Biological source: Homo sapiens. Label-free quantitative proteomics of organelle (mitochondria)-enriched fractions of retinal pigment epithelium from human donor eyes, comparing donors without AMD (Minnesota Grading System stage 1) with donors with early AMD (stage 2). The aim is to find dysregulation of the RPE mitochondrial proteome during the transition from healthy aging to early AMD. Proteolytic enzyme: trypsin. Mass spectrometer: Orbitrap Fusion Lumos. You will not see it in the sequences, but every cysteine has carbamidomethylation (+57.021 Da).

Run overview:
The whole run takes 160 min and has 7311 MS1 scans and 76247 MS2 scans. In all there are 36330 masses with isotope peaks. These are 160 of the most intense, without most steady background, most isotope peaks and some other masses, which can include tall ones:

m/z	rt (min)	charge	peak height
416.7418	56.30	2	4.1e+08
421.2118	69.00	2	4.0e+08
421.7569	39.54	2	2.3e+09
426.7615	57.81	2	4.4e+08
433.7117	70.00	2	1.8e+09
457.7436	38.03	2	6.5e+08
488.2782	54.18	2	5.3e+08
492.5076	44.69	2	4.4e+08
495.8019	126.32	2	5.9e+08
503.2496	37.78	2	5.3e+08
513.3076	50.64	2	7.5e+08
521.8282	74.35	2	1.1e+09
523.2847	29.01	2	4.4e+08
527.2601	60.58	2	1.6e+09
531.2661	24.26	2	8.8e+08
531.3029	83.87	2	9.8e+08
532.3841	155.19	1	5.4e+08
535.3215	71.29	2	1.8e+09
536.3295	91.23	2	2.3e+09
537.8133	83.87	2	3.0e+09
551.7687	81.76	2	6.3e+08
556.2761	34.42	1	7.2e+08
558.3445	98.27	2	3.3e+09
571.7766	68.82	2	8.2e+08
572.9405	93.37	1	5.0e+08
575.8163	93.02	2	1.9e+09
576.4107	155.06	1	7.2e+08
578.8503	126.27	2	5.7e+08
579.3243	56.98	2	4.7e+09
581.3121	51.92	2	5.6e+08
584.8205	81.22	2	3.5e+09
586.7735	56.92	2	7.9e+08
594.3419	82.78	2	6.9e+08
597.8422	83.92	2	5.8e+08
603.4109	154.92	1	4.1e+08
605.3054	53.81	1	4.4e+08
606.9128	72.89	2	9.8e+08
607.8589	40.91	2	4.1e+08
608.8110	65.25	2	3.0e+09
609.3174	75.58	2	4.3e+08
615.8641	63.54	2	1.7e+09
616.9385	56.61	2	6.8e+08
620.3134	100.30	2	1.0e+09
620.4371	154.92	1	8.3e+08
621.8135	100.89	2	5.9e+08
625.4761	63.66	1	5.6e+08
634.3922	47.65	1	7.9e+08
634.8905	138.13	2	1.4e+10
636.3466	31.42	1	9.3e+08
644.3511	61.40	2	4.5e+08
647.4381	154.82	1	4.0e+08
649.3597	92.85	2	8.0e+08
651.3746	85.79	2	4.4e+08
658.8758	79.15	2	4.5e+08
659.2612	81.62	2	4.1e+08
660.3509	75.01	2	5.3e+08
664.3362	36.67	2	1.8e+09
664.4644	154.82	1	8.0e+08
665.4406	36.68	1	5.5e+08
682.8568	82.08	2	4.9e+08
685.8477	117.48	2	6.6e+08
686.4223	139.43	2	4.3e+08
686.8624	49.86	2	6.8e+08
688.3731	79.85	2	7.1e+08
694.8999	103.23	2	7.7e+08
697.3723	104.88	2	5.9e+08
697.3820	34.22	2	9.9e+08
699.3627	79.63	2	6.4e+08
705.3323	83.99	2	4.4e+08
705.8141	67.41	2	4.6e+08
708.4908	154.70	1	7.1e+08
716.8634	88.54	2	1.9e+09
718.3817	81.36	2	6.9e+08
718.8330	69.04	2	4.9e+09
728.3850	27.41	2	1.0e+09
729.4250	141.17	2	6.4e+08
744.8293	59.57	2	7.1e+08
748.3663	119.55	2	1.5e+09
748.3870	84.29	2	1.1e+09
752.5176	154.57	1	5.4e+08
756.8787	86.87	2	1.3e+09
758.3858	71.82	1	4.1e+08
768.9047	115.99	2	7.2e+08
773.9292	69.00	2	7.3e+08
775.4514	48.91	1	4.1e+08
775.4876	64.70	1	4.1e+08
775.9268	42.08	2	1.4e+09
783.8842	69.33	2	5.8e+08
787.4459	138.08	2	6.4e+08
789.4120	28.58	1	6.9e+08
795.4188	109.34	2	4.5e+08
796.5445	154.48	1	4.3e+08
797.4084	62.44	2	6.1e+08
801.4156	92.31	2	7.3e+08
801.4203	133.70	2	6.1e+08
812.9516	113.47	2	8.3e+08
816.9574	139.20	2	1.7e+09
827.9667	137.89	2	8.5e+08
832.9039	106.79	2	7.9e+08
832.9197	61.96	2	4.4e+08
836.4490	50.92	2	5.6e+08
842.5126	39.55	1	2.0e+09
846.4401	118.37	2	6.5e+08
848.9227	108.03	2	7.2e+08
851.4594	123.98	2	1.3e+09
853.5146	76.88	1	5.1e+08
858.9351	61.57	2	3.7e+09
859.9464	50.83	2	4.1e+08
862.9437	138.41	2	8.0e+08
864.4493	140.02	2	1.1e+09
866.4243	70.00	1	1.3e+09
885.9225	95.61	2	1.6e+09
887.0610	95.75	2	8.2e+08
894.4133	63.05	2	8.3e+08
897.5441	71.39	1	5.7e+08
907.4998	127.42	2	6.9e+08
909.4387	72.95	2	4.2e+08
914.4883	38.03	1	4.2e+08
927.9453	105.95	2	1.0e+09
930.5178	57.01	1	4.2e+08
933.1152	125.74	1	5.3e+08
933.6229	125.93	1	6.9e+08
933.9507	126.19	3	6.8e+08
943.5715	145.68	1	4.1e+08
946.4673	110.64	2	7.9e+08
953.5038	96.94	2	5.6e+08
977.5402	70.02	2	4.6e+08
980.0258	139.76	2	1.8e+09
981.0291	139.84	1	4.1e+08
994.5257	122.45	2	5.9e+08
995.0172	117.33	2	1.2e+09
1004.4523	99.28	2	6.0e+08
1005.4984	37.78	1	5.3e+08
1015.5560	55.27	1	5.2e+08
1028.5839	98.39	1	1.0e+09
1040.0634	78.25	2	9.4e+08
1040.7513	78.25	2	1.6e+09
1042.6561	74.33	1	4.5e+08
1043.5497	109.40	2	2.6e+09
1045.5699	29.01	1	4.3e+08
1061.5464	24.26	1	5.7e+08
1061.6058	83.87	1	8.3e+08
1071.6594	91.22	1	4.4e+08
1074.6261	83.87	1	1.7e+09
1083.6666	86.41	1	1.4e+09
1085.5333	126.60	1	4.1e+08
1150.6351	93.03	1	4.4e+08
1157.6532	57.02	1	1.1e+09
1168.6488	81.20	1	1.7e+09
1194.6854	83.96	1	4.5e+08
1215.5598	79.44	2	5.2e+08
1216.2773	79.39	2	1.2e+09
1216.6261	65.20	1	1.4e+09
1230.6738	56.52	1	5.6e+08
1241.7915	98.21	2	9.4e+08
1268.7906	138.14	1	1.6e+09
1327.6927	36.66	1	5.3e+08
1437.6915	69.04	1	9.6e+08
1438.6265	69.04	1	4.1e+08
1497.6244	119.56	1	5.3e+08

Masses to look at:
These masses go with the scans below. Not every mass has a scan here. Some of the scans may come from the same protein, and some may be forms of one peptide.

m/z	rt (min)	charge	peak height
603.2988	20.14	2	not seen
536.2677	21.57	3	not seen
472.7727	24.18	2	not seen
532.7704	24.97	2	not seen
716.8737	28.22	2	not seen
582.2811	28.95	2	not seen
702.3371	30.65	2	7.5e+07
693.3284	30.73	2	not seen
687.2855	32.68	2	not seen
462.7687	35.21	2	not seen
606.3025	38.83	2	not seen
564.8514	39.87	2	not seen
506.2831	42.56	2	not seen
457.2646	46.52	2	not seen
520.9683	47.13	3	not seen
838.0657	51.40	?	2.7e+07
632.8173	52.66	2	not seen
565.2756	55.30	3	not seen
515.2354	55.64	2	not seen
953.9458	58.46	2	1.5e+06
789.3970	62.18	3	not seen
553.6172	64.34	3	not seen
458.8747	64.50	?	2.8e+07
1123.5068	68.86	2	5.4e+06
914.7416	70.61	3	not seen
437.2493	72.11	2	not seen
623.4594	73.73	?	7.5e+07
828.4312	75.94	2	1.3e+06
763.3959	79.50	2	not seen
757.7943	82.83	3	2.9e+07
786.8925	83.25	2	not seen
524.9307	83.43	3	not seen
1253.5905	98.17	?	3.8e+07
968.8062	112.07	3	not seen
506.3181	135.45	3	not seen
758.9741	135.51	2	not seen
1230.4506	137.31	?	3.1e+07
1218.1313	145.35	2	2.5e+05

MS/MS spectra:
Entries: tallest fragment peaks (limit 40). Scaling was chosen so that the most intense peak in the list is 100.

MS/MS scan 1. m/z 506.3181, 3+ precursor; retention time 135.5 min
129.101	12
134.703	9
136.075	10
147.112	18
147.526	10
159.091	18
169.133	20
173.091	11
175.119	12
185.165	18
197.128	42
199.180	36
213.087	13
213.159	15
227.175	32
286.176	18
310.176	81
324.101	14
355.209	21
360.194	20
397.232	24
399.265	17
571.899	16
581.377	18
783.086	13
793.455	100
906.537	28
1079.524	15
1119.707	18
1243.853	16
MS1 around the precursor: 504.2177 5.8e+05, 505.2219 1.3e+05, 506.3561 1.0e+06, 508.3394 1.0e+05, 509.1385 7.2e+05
First choice: LLTALVLPDLLHAK
Confidence: 99%
Labelled peaks:
* 793.455 = y7
* 199.180 = a2
* 227.175 = b2
* 906.537 = y8
* 397.232 = y7^2+
* 355.209 = y3
* 185.165 = internal LV-CO
* 581.377 = y5
* 147.112 = y1
* 286.176 = internal LTA
* 213.159 = internal LV
* 213.087 = internal PD
* 129.101 = y1-H2O
* 173.091 = internal TA

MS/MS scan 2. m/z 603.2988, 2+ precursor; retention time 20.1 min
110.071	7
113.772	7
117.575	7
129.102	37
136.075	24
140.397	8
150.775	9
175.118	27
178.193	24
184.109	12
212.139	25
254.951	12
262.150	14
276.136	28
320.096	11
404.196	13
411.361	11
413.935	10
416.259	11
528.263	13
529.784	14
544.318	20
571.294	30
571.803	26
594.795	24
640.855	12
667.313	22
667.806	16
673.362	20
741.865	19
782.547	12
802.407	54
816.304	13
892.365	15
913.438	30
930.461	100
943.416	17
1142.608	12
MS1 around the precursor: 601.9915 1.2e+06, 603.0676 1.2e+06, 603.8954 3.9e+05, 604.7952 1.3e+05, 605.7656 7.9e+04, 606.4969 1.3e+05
First choice: M(+15.99)KQEEQLQR
Confidence: 99%
Labelled peaks:
* 930.461 = y7
* 802.407 = y6
* 913.438 = y7-NH3
* 276.136 = b2
* 175.118 = y1
* 212.139 = b2-CH4SO
* 594.795 = precursor-NH3^2+
* 544.318 = y4
* 673.362 = y5
* 529.784 = y8^2+
* 404.196 = b3
* 416.259 = y3

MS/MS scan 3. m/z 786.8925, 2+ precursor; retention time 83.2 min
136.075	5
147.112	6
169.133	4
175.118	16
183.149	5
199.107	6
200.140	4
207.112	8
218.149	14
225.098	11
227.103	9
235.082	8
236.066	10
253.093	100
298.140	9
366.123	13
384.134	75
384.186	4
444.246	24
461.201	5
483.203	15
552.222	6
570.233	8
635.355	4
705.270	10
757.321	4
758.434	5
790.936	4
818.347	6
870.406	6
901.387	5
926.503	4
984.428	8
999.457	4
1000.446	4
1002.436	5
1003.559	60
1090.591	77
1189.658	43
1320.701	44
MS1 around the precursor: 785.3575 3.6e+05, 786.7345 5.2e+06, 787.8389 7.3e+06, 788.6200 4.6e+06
First choice: DHMVSPTAVAFLER
Confidence: 90%
Labelled peaks:
* 253.093 = b2
* 1090.591 = y10
* 384.134 = b3
* 1003.559 = y9
* 1320.701 = y12
* 1189.658 = y11
* 175.118 = y1
* 483.203 = b4
* 366.123 = b3-H2O
* 225.098 = a2
* 235.082 = b2-H2O
* 570.233 = b5
* 199.107 = internal PT
* 552.222 = b5-H2O
* 635.355 = y5

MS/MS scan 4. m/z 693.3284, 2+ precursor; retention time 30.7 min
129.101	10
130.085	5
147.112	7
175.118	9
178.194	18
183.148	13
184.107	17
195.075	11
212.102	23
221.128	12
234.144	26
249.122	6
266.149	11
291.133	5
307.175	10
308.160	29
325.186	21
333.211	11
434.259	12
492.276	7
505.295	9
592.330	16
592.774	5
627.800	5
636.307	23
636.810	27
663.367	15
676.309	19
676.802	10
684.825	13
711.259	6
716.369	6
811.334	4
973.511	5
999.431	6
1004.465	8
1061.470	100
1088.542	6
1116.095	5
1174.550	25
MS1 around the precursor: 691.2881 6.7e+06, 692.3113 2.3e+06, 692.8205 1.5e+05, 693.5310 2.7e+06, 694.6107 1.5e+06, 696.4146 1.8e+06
First choice: NPLGDD(-18.01)EASATVSK
Confidence: 40%
Not ruled out: NPLGD(-18.01)DEASATVSK - 40%
Labelled peaks, assuming the first:
* 1061.470 = y11
* 308.160 = b3-NH3
* 636.810 = y13^2+ iso1
* 234.144 = y2
* 1174.550 = y12
* 636.307 = y13^2+
* 212.102 = b2
* 325.186 = b3
* 184.107 = a2
* 592.330 = y6
* 663.367 = y7
* 434.259 = y4
* 333.211 = y3
* 195.075 = b2-NH3
* 307.175 = b3-H2O
* 129.101 = y1-H2O
* 505.295 = y5
* 147.112 = y1
* 130.085 = y1-NH3

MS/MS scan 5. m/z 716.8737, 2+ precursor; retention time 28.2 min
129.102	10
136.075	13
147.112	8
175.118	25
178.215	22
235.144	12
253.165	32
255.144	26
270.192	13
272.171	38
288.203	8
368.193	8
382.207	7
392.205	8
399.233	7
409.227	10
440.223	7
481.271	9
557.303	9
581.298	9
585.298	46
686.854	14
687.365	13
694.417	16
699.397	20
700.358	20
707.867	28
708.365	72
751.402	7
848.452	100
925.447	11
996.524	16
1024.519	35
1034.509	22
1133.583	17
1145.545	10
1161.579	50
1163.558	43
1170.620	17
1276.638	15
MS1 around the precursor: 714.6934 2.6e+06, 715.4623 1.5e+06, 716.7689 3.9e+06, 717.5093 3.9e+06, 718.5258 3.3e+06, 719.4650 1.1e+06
First choice: LREGEPGWVHPR
Confidence: 99%
Labelled peaks:
* 848.452 = y7
* 708.365 = precursor-NH3^2+
* 1161.579 = b10
* 585.298 = b5
* 1163.558 = y10
* 272.171 = y2
* 1024.519 = b9
* 253.165 = b2-NH3
* 707.867 = precursor-H2O^2+
* 255.144 = y2-NH3
* 175.118 = y1
* 1034.509 = y9
* 1133.583 = a10
* 996.524 = a9
* 270.192 = b2
* 925.447 = b8
* 1145.545 = y10-H2O
* 409.227 = y3
* 581.298 = b10^2+
* 557.303 = a5
* 392.205 = y3-NH3
* 382.207 = b3-NH3
* 399.233 = b3
* 751.402 = y6

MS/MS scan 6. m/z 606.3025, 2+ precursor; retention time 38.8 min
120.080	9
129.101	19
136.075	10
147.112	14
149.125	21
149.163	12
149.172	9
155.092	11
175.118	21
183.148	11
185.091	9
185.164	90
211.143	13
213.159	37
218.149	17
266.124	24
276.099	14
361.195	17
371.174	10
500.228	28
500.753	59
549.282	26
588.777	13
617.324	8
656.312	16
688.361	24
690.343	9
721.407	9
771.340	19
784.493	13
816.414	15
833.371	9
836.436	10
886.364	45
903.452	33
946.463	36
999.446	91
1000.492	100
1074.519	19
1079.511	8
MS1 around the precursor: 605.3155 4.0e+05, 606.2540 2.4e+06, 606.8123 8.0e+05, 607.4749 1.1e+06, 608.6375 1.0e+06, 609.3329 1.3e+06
First choice: LVLDDTNHER
Confidence: 99%
Labelled peaks:
* 999.446 = y8
* 185.164 = a2
* 886.364 = y7
* 213.159 = b2
* 500.228 = y8^2+
* 175.118 = y1
* 771.340 = y6
* 656.312 = y5

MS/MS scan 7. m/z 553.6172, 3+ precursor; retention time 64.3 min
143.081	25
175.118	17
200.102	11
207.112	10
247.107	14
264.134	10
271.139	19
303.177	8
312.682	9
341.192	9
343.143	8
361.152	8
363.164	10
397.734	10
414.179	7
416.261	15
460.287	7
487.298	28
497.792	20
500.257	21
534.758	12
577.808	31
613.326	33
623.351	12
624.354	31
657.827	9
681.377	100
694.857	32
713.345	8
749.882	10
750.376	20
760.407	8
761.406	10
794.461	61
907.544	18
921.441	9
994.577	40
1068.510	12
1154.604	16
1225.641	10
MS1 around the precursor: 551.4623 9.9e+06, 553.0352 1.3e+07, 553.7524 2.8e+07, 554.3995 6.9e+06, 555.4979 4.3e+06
First choice: AAQYACSLLGHALQR
Confidence: 99%
Labelled peaks:
* 681.377 = y6
* 794.461 = y7
* 994.577 = y9
* 613.326 = y11^2+
* 694.857 = y12^2+
* 577.808 = y10^2+
* 624.354 = y5
* 487.298 = y4
* 143.081 = b2
* 750.376 = y13-NH3^2+
* 497.792 = y9^2+
* 271.139 = b3
* 907.544 = y8
* 175.118 = y1
* 1154.604 = y10
* 416.261 = y3
* 200.102 = internal AQ
* 397.734 = y7^2+
* 749.882 = y13-H2O^2+
* 363.164 = internal AQY
* 1225.641 = y11
* 312.682 = y5^2+
* 341.192 = y6^2+
* 303.177 = y2
* 343.143 = internal CSL-H2O
* 361.152 = internal CSL

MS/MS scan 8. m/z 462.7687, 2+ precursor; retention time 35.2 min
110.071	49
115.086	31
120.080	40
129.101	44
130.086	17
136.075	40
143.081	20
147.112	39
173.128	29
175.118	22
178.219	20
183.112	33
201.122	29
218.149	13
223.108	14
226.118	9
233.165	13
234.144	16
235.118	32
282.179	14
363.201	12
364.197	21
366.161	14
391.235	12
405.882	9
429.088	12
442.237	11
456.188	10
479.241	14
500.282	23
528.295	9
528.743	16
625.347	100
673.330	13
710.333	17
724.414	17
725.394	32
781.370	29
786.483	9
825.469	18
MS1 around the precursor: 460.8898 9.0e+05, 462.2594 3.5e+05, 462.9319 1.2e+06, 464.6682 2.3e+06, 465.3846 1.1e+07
First choice: VTVPHMIK
Confidence: 99%
Labelled peaks:
* 625.347 = y5
* 110.071 = imm H
* 129.101 = y1-H2O
* 147.112 = y1
* 183.112 = b2-H2O
* 201.122 = b2
* 173.128 = a2
* 825.469 = y7
* 724.414 = y6
* 130.086 = y1-NH3
* 479.241 = internal PHMI
* 282.179 = b3-H2O
* 391.235 = y3
* 528.295 = y4

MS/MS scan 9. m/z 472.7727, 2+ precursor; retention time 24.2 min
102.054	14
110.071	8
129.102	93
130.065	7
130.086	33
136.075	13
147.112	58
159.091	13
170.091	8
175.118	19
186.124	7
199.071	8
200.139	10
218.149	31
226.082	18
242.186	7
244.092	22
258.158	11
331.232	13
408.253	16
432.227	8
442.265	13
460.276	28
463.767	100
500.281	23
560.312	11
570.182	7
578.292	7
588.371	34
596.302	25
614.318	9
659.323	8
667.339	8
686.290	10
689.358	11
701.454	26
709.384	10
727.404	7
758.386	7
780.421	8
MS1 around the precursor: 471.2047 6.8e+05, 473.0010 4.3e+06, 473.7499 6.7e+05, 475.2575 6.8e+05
First choice: ENLKEIAK
Confidence: 99%
Labelled peaks:
* 463.767 = precursor-H2O^2+
* 129.102 = y1-H2O
* 147.112 = y1
* 588.371 = y5
* 130.086 = y1-NH3
* 218.149 = y2
* 460.276 = y4
* 701.454 = y6
* 596.302 = b5-H2O
* 244.092 = b2
* 226.082 = b2-H2O
* 408.253 = y7^2+
* 102.054 = a1
* 331.232 = y3
* 442.265 = y4-H2O
* 709.384 = b6-H2O
* 200.139 = y2-H2O
* 614.318 = b5
* 780.421 = b7-H2O
* 727.404 = b6
* 242.186 = internal LK

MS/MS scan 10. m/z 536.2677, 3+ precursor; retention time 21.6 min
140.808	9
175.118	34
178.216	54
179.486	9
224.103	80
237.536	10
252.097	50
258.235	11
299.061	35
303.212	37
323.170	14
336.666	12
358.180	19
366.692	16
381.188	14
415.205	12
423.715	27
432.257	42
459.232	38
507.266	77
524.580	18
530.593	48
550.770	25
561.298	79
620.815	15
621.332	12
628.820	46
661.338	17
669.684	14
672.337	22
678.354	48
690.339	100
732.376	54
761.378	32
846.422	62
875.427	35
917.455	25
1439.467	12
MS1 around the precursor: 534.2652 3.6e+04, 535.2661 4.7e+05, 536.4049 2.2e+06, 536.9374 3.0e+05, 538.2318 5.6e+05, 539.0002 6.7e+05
First choice: D(-18.01)GPVRPQNAEEEKR
Confidence: 85%
Labelled peaks:
* 690.339 = y5
* 224.103 = a3
* 561.298 = y4
* 507.266 = b5
* 846.422 = b8
* 732.376 = b7
* 252.097 = b3
* 678.354 = y11^2+
* 530.593 = precursor-NH3^3+
* 628.820 = y10^2+
* 432.257 = y3
* 459.232 = b9^2+
* 303.212 = y2
* 875.427 = y7
* 175.118 = y1
* 761.378 = y6
* 423.715 = b8^2+
* 550.770 = y9^2+
* 917.455 = b9
* 672.337 = y5-H2O
* 358.180 = b7-NH3^2+
* 366.692 = b7^2+
* 381.188 = y6^2+
* 415.205 = b8-NH3^2+
* 336.666 = y5-H2O^2+

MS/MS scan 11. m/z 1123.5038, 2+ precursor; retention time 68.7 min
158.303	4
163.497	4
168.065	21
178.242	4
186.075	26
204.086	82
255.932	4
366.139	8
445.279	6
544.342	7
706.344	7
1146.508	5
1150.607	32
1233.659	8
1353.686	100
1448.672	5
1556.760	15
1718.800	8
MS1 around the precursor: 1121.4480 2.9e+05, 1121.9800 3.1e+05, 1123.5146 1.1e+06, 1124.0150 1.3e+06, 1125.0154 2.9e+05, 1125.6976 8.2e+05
First choice: YN(+1095.40)LSEVLQGK
Confidence: 90%
Labelled peaks:
* 1353.686 = Y1
* 204.086 = oxonium HexNAc
* 1150.607 = Y0
* 186.075 = oxonium HexNAc-H2O
* 168.065 = oxonium HexNAc-2H2O
* 1556.760 = Y2
* 366.139 = oxonium HexHexNAc
* 1718.800 = Y3
* 544.342 = y5
* 706.344 = b6
* 445.279 = y4

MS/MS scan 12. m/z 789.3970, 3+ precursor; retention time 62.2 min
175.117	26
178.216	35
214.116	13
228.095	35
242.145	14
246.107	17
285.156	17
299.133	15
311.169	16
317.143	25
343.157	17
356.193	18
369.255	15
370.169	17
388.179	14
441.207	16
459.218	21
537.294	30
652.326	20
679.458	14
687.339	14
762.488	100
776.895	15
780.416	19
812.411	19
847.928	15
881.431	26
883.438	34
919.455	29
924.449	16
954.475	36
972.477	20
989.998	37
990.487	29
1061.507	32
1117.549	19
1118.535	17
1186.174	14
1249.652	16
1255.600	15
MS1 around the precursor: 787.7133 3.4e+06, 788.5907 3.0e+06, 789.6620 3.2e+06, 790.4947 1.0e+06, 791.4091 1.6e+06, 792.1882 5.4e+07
First choice: SSAAAAAAAAAGQIHHVTQN(+0.98)GGLYK
Confidence: 98%
Labelled peaks:
* 989.998 = y20^2+
* 954.475 = y19^2+
* 228.095 = b3-H2O
* 883.438 = y17^2+
* 537.294 = y5
* 881.431 = y8
* 317.143 = b4
* 459.218 = b6
* 652.326 = y6
* 972.477 = b22^2+
* 812.411 = y15^2+
* 1117.549 = y10
* 343.157 = internal N(+0.98)GGL
* 370.169 = b5-H2O
* 285.156 = internal AAAA
* 246.107 = b3
* 441.207 = b6-H2O
* 847.928 = y16^2+
* 299.133 = b4-H2O
* 776.895 = y14^2+
* 388.179 = b5
* 214.116 = internal AAA

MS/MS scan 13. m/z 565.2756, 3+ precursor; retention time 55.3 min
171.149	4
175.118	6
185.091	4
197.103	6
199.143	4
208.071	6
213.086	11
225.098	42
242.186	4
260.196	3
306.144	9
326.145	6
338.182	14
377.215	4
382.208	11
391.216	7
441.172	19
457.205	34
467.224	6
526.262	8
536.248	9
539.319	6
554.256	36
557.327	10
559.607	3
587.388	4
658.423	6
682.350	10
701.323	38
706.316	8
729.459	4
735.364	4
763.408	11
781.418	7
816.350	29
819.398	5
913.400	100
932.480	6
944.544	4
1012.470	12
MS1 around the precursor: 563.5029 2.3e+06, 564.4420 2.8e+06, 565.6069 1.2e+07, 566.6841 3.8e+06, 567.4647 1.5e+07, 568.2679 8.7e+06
First choice: SHTDIKVPDFSEYR
Confidence: 99%
Labelled peaks:
* 913.400 = y7
* 225.098 = b2
* 701.323 = y5
* 554.256 = b5
* 457.205 = y7^2+
* 816.350 = y6
* 441.172 = b4
* 338.182 = y2
* 1012.470 = y8
* 763.408 = b7-H2O
* 382.208 = b7-H2O^2+
* 213.086 = internal PD
* 682.350 = b6
* 536.248 = b5-H2O
* 526.262 = a5
* 391.216 = b7^2+
* 781.418 = b7
* 197.103 = a2
* 467.224 = y3
* 175.118 = y1
* 326.145 = b3
* 185.091 = internal PD-CO
* 242.186 = internal IK
* 735.364 = y12^2+

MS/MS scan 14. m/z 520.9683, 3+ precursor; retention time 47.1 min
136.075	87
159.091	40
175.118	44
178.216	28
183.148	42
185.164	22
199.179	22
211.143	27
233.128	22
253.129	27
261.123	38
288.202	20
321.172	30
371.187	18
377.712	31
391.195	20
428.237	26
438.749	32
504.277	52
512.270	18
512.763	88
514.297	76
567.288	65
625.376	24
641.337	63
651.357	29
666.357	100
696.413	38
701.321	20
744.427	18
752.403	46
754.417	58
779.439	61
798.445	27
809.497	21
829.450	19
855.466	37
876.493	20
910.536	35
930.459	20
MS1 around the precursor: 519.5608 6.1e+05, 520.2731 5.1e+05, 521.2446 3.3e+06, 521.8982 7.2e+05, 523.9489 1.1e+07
First choice: RQLLNAITHPEIR
Confidence: 99%
Labelled peaks:
* 514.297 = y4
* 752.403 = y6
* 175.118 = y1
* 696.413 = b6
* 910.536 = b8
* 651.357 = y5
* 625.376 = b5
* 809.497 = b7
* 288.202 = y2
Likely interfering peptide: WTLHLSER (2+), giving y3 391.195, y4 504.277, y5 641.337, y6 754.417, y7 855.466

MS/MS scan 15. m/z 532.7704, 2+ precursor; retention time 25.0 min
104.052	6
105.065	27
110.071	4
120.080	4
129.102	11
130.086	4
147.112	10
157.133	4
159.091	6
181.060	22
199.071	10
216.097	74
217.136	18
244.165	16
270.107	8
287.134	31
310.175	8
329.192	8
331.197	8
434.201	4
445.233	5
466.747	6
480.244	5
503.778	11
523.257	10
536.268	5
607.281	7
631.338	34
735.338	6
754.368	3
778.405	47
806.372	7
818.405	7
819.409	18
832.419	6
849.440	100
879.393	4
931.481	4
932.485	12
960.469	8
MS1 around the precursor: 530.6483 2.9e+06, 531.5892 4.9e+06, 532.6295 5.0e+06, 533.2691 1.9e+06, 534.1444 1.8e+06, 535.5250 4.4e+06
First choice: SQAFVSNSPK
Confidence: 99%
Labelled peaks:
* 849.440 = y8
* 216.097 = b2
* 778.405 = y7
* 631.338 = y6
* 287.134 = b3
* 244.165 = y2
* 129.102 = y1-H2O
* 199.071 = b2-NH3
* 147.112 = y1
* 331.197 = y3
* 960.469 = y9-NH3
* 270.107 = b3-NH3
* 832.419 = y8-NH3
* 480.244 = y9-H2O^2+
* 130.086 = y1-NH3
* 120.080 = imm F
* 434.201 = b4

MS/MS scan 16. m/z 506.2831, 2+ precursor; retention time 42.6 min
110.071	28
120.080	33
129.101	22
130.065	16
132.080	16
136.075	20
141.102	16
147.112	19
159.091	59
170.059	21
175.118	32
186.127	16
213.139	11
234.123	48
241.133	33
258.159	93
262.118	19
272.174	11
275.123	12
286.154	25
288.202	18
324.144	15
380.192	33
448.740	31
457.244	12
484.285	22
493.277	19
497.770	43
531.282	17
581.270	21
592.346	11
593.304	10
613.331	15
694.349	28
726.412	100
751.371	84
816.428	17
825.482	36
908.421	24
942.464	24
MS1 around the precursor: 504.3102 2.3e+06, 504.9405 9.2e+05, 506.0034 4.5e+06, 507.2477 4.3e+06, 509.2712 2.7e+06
First choice: WVLEHISK
Confidence: 99%
Labelled peaks:
* 726.412 = y6
* 258.159 = a2
* 159.091 = imm W
* 497.770 = precursor-NH3^2+
* 825.482 = y7
* 380.192 = internal LEH
* 110.071 = imm H
* 286.154 = b2
* 129.101 = y1-H2O
* 484.285 = y4
* 147.112 = y1
* 493.277 = internal LEHI
* 613.331 = y5

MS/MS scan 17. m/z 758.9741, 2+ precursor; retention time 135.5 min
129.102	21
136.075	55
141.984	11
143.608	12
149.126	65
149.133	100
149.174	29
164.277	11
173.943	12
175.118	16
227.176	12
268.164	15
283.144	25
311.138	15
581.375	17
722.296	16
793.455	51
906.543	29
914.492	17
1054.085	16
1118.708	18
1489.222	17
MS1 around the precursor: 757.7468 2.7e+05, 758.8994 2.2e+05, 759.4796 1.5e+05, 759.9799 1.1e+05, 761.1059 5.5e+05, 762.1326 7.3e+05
The same neutral mass as scan 1, at another charge and at about the same time. Recurring here: scan 1's b2, y5, y7 and y8.
First choice: LLTALVLPDLLHAK
Confidence: 90%
Labelled peaks:
* 793.455 = y7
* 906.543 = y8
* 129.102 = y1-H2O
* 1118.708 = y10
* 581.375 = y5
* 227.176 = b2

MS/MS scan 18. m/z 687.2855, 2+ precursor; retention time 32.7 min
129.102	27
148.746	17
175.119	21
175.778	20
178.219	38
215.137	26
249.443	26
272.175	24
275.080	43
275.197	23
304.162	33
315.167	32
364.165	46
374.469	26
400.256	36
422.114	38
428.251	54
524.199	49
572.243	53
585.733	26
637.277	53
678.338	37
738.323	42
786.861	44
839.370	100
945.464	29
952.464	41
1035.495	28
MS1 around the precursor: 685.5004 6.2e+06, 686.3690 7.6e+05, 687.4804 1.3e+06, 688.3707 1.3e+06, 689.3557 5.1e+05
First choice: NCM(+15.99)LTTICCGK
Confidence: 99%
Labelled peaks:
* 839.370 = y7
* 637.277 = y5
* 524.199 = y4
* 364.165 = y3
* 275.080 = b2
* 738.323 = y6
* 952.464 = y8
* 422.114 = b3
* 1035.495 = y9-CH4SO
* 129.102 = y1-H2O

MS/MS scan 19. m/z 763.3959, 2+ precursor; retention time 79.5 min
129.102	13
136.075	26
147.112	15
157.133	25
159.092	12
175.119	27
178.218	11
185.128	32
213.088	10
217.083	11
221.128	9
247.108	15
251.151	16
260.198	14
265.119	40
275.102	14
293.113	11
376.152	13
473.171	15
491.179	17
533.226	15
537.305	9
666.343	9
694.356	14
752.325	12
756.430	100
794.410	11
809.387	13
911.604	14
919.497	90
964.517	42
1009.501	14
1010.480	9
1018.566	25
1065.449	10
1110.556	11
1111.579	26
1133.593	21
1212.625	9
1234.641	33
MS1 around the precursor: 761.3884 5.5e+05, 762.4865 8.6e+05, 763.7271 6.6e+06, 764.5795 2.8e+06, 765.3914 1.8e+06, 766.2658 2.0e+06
First choice: IAETFGLQENYIK
Confidence: 99%
Labelled peaks:
* 964.517 = y8
* 185.128 = b2
* 1111.579 = y9
* 136.075 = imm Y
* 157.133 = a2
* 147.112 = y1
* 260.198 = y2
* 129.102 = y1-H2O
* 794.410 = y6
* 666.343 = y5
* 537.305 = y4
* 1212.625 = y10

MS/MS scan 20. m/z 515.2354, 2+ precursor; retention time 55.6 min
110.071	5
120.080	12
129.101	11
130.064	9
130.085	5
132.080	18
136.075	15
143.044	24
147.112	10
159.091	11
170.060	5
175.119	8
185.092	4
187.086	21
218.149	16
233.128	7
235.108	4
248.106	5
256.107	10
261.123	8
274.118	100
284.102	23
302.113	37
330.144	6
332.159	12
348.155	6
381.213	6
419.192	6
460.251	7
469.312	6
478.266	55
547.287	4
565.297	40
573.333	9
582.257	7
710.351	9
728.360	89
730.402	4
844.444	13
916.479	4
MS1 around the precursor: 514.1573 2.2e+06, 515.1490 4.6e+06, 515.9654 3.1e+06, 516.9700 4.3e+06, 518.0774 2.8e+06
First choice: DWYSPYAK
Confidence: 99%
Labelled peaks:
* 274.118 = a2
* 728.360 = y6
* 478.266 = y4
* 565.297 = y5
* 302.113 = b2
* 284.102 = b2-H2O
* 218.149 = y2
* 136.075 = imm Y
* 332.159 = internal PYA
* 159.091 = imm W
* 129.101 = y1-H2O
* 147.112 = y1
* 710.351 = y6-H2O
* 261.123 = internal PY
* 233.128 = internal PY-CO
* 419.192 = internal SPYA
* 381.213 = y3
* 348.155 = internal YSP
* 330.144 = internal YSP-H2O
* 130.085 = y1-NH3
* 547.287 = y5-H2O
* 235.108 = internal YA
* 185.092 = internal SP

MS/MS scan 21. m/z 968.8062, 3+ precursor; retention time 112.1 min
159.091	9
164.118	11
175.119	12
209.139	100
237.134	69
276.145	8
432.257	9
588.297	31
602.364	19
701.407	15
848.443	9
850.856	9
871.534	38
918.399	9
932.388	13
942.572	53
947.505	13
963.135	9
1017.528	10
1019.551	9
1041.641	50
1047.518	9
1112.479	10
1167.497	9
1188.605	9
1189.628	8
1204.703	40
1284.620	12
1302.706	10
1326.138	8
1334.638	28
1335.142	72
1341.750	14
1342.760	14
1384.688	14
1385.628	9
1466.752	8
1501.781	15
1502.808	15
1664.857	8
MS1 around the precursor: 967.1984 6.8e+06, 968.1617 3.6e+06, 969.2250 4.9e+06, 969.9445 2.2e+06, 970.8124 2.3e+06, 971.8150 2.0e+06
First choice: HVTSEQEWDKYCHYVAGLVGIGLSR
Confidence: 99%
Labelled peaks:
* 209.139 = a2
* 1335.142 = y23^2+ iso1
* 237.134 = b2
* 942.572 = y10
* 1041.641 = y11
* 1204.703 = y12
* 871.534 = y9
* 1334.638 = y23^2+
* 602.364 = y6
* 1501.781 = y14
* 1342.760 = y13 iso1
* 1341.750 = y13
* 932.388 = b14^2+
* 175.119 = y1
* 432.257 = y4
* 963.135 = precursor-NH3^3+
* 850.856 = b13^2+
* 159.091 = imm W
* 1047.518 = y18^2+
* 1664.857 = y15
* 1326.138 = y23-NH3^2+

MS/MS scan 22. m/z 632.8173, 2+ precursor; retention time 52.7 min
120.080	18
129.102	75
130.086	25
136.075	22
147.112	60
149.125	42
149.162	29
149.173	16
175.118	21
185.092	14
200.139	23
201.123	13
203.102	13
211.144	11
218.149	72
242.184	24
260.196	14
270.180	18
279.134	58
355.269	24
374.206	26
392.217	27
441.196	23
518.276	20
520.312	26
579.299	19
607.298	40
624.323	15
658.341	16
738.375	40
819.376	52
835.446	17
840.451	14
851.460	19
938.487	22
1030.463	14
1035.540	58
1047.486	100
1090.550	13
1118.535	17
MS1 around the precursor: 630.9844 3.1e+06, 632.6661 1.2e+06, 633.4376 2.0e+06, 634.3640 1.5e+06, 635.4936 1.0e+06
First choice: RTYWPDLDAK
Confidence: 90%
Labelled peaks:
* 1047.486 = b8
* 129.102 = y1-H2O
* 218.149 = y2
* 147.112 = y1
* 819.376 = b6
* 607.298 = b4
* 130.086 = y1-NH3
* 200.139 = y2-H2O
* 441.196 = internal PDLD
* 136.075 = imm Y
* 579.299 = a4
* 658.341 = y6
* 1030.463 = b8-NH3
* 201.123 = y2-NH3

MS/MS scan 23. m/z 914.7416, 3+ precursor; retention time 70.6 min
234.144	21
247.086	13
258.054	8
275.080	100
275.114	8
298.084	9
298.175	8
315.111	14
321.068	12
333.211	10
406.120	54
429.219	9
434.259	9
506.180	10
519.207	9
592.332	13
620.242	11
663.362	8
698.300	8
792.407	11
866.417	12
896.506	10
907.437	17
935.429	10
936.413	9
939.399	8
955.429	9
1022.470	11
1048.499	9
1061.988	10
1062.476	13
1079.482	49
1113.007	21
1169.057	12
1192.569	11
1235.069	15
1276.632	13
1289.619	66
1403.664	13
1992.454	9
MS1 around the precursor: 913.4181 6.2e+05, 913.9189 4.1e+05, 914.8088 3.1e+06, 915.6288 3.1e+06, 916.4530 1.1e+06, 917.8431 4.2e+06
First choice: NCMLTTICCGKNPLGDDEASATVSK
Confidence: 99%
Labelled peaks:
* 275.080 = b2
* 1289.619 = y13
* 406.120 = b3
* 1079.482 = y11
* 234.144 = y2
* 907.437 = y9
* 592.332 = y6
* 1403.664 = y14
* 247.086 = a2
* 1169.057 = y22^2+
* 321.068 = internal CC
* 792.407 = y8
* 1022.470 = y10
* 1192.569 = y12
* 333.211 = y3
* 1061.988 = y20^2+
* 519.207 = b4
* 434.259 = y4
* 258.054 = b2-NH3
* 663.362 = y7

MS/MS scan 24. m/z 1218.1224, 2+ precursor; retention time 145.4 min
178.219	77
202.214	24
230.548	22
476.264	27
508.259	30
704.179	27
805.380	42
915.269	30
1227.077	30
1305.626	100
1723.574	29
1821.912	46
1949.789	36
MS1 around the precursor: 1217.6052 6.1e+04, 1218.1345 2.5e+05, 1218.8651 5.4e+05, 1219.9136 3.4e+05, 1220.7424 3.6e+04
First choice: SSVIQVFQQLGCAVIDVDVMAR
Confidence: 60%
Labelled peaks:
* 1305.626 = y12
* 1821.912 = y16
* 805.380 = y7
* 476.264 = y4

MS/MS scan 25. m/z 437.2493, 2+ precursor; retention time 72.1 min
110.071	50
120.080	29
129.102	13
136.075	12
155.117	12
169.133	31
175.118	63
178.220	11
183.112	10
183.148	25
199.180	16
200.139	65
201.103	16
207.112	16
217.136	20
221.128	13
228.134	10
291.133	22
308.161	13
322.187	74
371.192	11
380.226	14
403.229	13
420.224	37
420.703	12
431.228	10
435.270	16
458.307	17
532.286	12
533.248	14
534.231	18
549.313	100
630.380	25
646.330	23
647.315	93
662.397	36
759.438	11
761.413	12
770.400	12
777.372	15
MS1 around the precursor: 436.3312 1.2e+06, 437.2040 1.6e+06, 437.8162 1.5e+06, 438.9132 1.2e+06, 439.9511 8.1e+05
First choice: NPLNLFR
Confidence: 99%
Labelled peaks:
* 549.313 = y4
* 322.187 = y2
* 175.118 = y1
* 662.397 = y5
* 120.080 = imm F
* 435.270 = y3
* 380.226 = y6^2+
* 308.161 = b3-NH3
* 532.286 = y4-NH3

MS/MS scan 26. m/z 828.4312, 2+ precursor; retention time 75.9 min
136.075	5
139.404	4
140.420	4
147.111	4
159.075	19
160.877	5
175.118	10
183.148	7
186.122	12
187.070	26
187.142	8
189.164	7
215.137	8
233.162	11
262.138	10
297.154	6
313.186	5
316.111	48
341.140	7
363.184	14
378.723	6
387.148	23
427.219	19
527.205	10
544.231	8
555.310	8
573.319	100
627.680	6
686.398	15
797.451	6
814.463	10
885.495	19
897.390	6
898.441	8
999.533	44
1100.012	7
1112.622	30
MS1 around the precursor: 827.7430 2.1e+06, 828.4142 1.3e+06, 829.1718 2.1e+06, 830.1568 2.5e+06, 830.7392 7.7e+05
First choice: DAEARIN(+0.98)AQLPLTDK
Confidence: 90%
Labelled peaks:
* 573.319 = y5
* 316.111 = b3
* 187.070 = b2
* 387.148 = b4
* 159.075 = a2
* 885.495 = y8
* 686.398 = y6
* 363.184 = y3
* 814.463 = y7
* 262.138 = y2
* 215.137 = internal LT
* 187.142 = internal LT-CO
* 555.310 = y5-H2O
* 313.186 = internal AQL
* 147.111 = y1

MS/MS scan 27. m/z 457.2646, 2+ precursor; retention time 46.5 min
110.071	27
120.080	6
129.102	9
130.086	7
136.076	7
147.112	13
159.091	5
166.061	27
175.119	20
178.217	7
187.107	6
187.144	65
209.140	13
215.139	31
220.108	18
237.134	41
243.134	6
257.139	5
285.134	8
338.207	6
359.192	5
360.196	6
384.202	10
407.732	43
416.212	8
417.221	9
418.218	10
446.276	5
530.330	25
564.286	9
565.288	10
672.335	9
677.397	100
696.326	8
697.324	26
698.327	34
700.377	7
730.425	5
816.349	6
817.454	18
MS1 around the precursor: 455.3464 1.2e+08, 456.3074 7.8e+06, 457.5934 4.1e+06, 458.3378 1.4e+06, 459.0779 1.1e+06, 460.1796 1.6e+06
First choice: VHFLLER
Confidence: 95%
Labelled peaks:
* 677.397 = y5
* 407.732 = y6^2+
* 237.134 = b2
* 215.139 = internal LE-CO
* 110.071 = imm H
* 530.330 = y4
* 175.119 = y1
* 209.140 = a2
* 384.202 = b3
* 285.134 = internal HF
* 120.080 = imm F
* 243.134 = internal LE
* 257.139 = internal HF-CO

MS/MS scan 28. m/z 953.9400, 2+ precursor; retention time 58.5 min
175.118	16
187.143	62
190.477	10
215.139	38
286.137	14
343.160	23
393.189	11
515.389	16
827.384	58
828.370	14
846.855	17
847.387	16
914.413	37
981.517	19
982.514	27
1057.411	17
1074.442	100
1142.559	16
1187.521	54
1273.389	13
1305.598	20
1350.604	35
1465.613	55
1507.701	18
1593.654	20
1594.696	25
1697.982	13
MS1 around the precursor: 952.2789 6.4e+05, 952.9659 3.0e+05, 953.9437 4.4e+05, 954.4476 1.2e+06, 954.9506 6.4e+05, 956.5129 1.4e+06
First choice: TIVQDYICSPHAESMR
Confidence: 99%
Labelled peaks:
* 1074.442 = y9
* 187.143 = a2
* 827.384 = y7
* 1465.613 = y12
* 1187.521 = y10
* 215.139 = b2
* 914.413 = y8
* 1350.604 = y11
* 343.160 = internal VQD
* 1593.654 = y13
* 1057.411 = y9-NH3
* 175.118 = y1
* 393.189 = y3

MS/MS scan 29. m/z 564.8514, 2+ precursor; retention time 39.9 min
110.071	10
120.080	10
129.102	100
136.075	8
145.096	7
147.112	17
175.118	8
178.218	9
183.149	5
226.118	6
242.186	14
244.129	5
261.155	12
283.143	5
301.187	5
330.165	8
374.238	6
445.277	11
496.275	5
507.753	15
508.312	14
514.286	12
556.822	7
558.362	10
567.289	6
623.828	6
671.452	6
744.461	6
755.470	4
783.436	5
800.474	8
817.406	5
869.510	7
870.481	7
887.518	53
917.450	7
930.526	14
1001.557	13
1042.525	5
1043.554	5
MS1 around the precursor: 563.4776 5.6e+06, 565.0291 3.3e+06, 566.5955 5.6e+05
First choice: LKSEIIALNK
Confidence: 99%
Labelled peaks:
* 129.102 = y1-H2O
* 887.518 = y8
* 147.112 = y1
* 242.186 = b2
* 508.312 = y9^2+
* 261.155 = y2
* 445.277 = y4
* 558.362 = y5
* 330.165 = internal SEI
* 800.474 = y7
* 870.481 = y8-NH3
* 869.510 = y8-H2O
* 671.452 = y6
* 374.238 = y3
* 244.129 = y2-NH3
* 755.470 = b7
Likely interfering peptide: KADAGGLGISIK (2+), giving y8 744.461, b9 783.436, y10 930.526, y11 1001.557

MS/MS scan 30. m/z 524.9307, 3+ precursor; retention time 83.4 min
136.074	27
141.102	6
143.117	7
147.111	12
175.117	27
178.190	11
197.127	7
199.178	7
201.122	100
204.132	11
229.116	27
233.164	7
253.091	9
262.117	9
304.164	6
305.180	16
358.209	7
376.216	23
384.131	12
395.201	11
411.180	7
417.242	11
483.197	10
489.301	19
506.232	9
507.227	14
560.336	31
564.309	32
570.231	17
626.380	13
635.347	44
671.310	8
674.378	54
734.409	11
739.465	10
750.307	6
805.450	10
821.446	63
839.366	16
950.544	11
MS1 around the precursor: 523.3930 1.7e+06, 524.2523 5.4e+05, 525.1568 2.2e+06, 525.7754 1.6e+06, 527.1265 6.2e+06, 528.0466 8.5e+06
The same neutral mass as scan 3, at another charge and at about the same time. The peaks in common include scan 3's b2, b3, b4, b5, y1 and y5.
First choice: DHMVSPTAVAFLER
Confidence: 99%
Labelled peaks:
* 635.347 = y5
* 564.309 = y4
* 175.117 = y1
* 570.231 = b5
* 839.366 = b8
* 384.131 = b3
* 417.242 = y3
* 734.409 = y6
* 483.197 = b4
* 805.450 = y7
* 253.091 = b2
* 411.180 = b8-H2O^2+
Likely interfering peptide: DLFNAIATGK (2+), giving y1 147.111, y2 204.132, b2 229.116, y3 305.180, y4 376.216, y5 489.301, y6 560.336, y7 674.378, y8 821.446

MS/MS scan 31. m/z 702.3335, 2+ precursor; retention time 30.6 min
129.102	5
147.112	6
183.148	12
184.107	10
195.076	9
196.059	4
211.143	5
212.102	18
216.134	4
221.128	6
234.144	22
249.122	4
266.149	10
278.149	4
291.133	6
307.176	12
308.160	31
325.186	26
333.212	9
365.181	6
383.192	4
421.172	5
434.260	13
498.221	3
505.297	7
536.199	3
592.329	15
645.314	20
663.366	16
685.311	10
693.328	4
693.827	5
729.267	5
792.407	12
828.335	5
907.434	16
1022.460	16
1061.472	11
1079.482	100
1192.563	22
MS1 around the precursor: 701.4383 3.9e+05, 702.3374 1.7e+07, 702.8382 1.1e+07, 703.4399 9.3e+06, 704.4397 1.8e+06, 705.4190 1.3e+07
Against scan 23, the neutral mass is about 1338.55 Da lighter. The peaks in common include that scan's y4, y6, y7, y8, y9, y10, y11 and y12.
First choice: NPLGDDEASATVSK
Confidence: 99%
Labelled peaks:
* 1079.482 = y11
* 308.160 = b3-NH3
* 325.186 = b3
* 234.144 = y2
* 1192.563 = y12
* 645.314 = y13^2+
* 212.102 = b2
* 1022.460 = y10
* 663.366 = y7
* 907.434 = y9
* 592.329 = y6
* 434.260 = y4
* 307.176 = b3-H2O
* 183.148 = internal PL-CO
* 792.407 = y8
* 1061.472 = y11-H2O
* 184.107 = a2
* 195.076 = b2-NH3
* 333.212 = y3
* 505.297 = y5
* 365.181 = b4-NH3
* 147.112 = y1
* 211.143 = internal PL
* 693.827 = precursor-NH3^2+
* 129.102 = y1-H2O
* 216.134 = y2-H2O
* 383.192 = internal PLGD
* 693.328 = precursor-H2O^2+
* 498.221 = internal PLGDD

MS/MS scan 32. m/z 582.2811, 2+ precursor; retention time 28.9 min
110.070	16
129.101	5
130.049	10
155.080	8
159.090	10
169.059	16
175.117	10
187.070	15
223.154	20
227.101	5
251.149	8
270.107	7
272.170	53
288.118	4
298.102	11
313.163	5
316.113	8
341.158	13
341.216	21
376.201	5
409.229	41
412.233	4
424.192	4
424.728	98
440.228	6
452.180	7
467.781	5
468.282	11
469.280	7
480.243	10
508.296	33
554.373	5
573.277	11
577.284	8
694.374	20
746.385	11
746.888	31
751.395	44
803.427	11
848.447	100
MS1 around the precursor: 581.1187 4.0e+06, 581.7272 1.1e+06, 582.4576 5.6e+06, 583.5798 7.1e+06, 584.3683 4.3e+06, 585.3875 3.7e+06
Relative to scan 5, the neutral mass is about 269.19 Da lighter. Recurring here: that scan's y1, y2, y3, y6 and y7. Moved by the same mass: scan 5's b5 to 316.113 (b3 here).
First choice: EGEPGWVHPR
Confidence: 99%
Labelled peaks:
* 848.447 = y7
* 424.728 = y7^2+
* 272.170 = y2
* 751.395 = y6
* 409.229 = y3
* 508.296 = y4
* 694.374 = y5
* 169.059 = b2-H2O
* 110.070 = imm H
* 187.070 = b2
* 341.158 = internal PGW
* 298.102 = b3-H2O
* 573.277 = precursor-H2O^2+
* 175.117 = y1
* 159.090 = imm W
* 480.243 = y8-H2O^2+
* 577.284 = internal PGWVH
* 316.113 = b3
* 155.080 = internal PG
* 440.228 = internal PGWV
* 227.101 = internal EP
* 376.201 = y6^2+
* 288.118 = a3

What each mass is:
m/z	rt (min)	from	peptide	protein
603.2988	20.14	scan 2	M(+15.99)KQEEQLQR	B3GAT3
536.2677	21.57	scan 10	D(-18.01)GPVRPQNAEEEKR	SLC39A7
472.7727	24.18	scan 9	ENLKEIAK	ALDH6A1
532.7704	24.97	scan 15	SQAFVSNSPK	PLD5
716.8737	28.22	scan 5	LREGEPGWVHPR	B3GAT3
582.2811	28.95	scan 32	EGEPGWVHPR	B3GAT3
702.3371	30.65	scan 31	NPLGDDEASATVSK	RHO
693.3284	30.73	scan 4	NPLGDD(-18.01)EASATVSK (site uncertain)	RHO
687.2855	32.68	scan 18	NCM(+15.99)LTTICCGK	RHO
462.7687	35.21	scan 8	VTVPHMIK	RASGRF2
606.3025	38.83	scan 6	LVLDDTNHER	CNP
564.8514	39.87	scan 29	LKSEIIALNK	RASGRF2
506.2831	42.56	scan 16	WVLEHISK	EXOG
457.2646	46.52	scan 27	VHFLLER	TGFBRAP1
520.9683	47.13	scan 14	RQLLNAITHPEIR	DCAKD
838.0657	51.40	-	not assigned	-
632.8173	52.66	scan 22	RTYWPDLDAK	PLD5
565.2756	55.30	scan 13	SHTDIKVPDFSEYR	UQCRFS1 (or a close relative)
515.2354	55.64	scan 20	DWYSPYAK	PLD5
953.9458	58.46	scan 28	TIVQDYICSPHAESMR	RASGRF2
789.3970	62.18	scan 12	SSAAAAAAAAAGQIHHVTQN(+0.98)GGLYK	SPTLC2
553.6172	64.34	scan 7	AAQYACSLLGHALQR	PEX11B
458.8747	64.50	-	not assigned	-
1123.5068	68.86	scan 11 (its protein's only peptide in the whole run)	YN(+1095.40)LSEVLQGK	ASPH (or a close relative) (rests on one peptide)
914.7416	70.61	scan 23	NCMLTTICCGKNPLGDDEASATVSK	RHO
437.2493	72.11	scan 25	NPLNLFR	ST7 (or a close relative)
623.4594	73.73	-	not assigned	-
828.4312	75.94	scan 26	DAEARIN(+0.98)AQLPLTDK	DCAKD
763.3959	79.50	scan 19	IAETFGLQENYIK	NUB1
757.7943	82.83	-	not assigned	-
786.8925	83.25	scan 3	DHMVSPTAVAFLER	STX10
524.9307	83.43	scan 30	DHMVSPTAVAFLER	STX10
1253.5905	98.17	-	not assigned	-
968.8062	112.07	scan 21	HVTSEQEWDKYCHYVAGLVGIGLSR	FDFT1
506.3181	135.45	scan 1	LLTALVLPDLLHAK	DGKQ
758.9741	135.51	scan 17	LLTALVLPDLLHAK	DGKQ
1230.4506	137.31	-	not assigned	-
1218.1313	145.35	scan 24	SSVIQVFQQLGCAVIDVDVMAR (uncertain)	DCAKD, if the peptide is right

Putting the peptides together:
- Scans 2, 5 and 32: 3 peptides of Galactosylgalactosylxylosylprotein 3-beta-glucuronosyltransferase 3 (B3GAT3, O94766). These scans cover residues 145-156 and 316-324 of its 335 residues.
- Scans 4, 18, 23 and 31: 3 peptides of Rhodopsin (RHO, P08100). These scans cover residues 315-339 of its 348 residues.
- Scans 8, 28 and 29: 3 peptides of Ras-specific guanine nucleotide-releasing factor 2 (RASGRF2, O14827). These scans cover residues 178-187, 227-242 and 606-613 of its 1237 residues.
- Scans 14 and 26: 2 peptides of Dephospho-CoA kinase domain-containing protein (DCAKD, Q8WVC6). These scans cover residues 80-92 and 154-168 of its 231 residues. Scan 24 may belong here too.
- Scans 15, 20 and 22: 3 peptides of Inactive phospholipase D5 (PLD5, Q8N7P1). These scans cover residues 306-315, 357-366 and 493-500 of its 536 residues.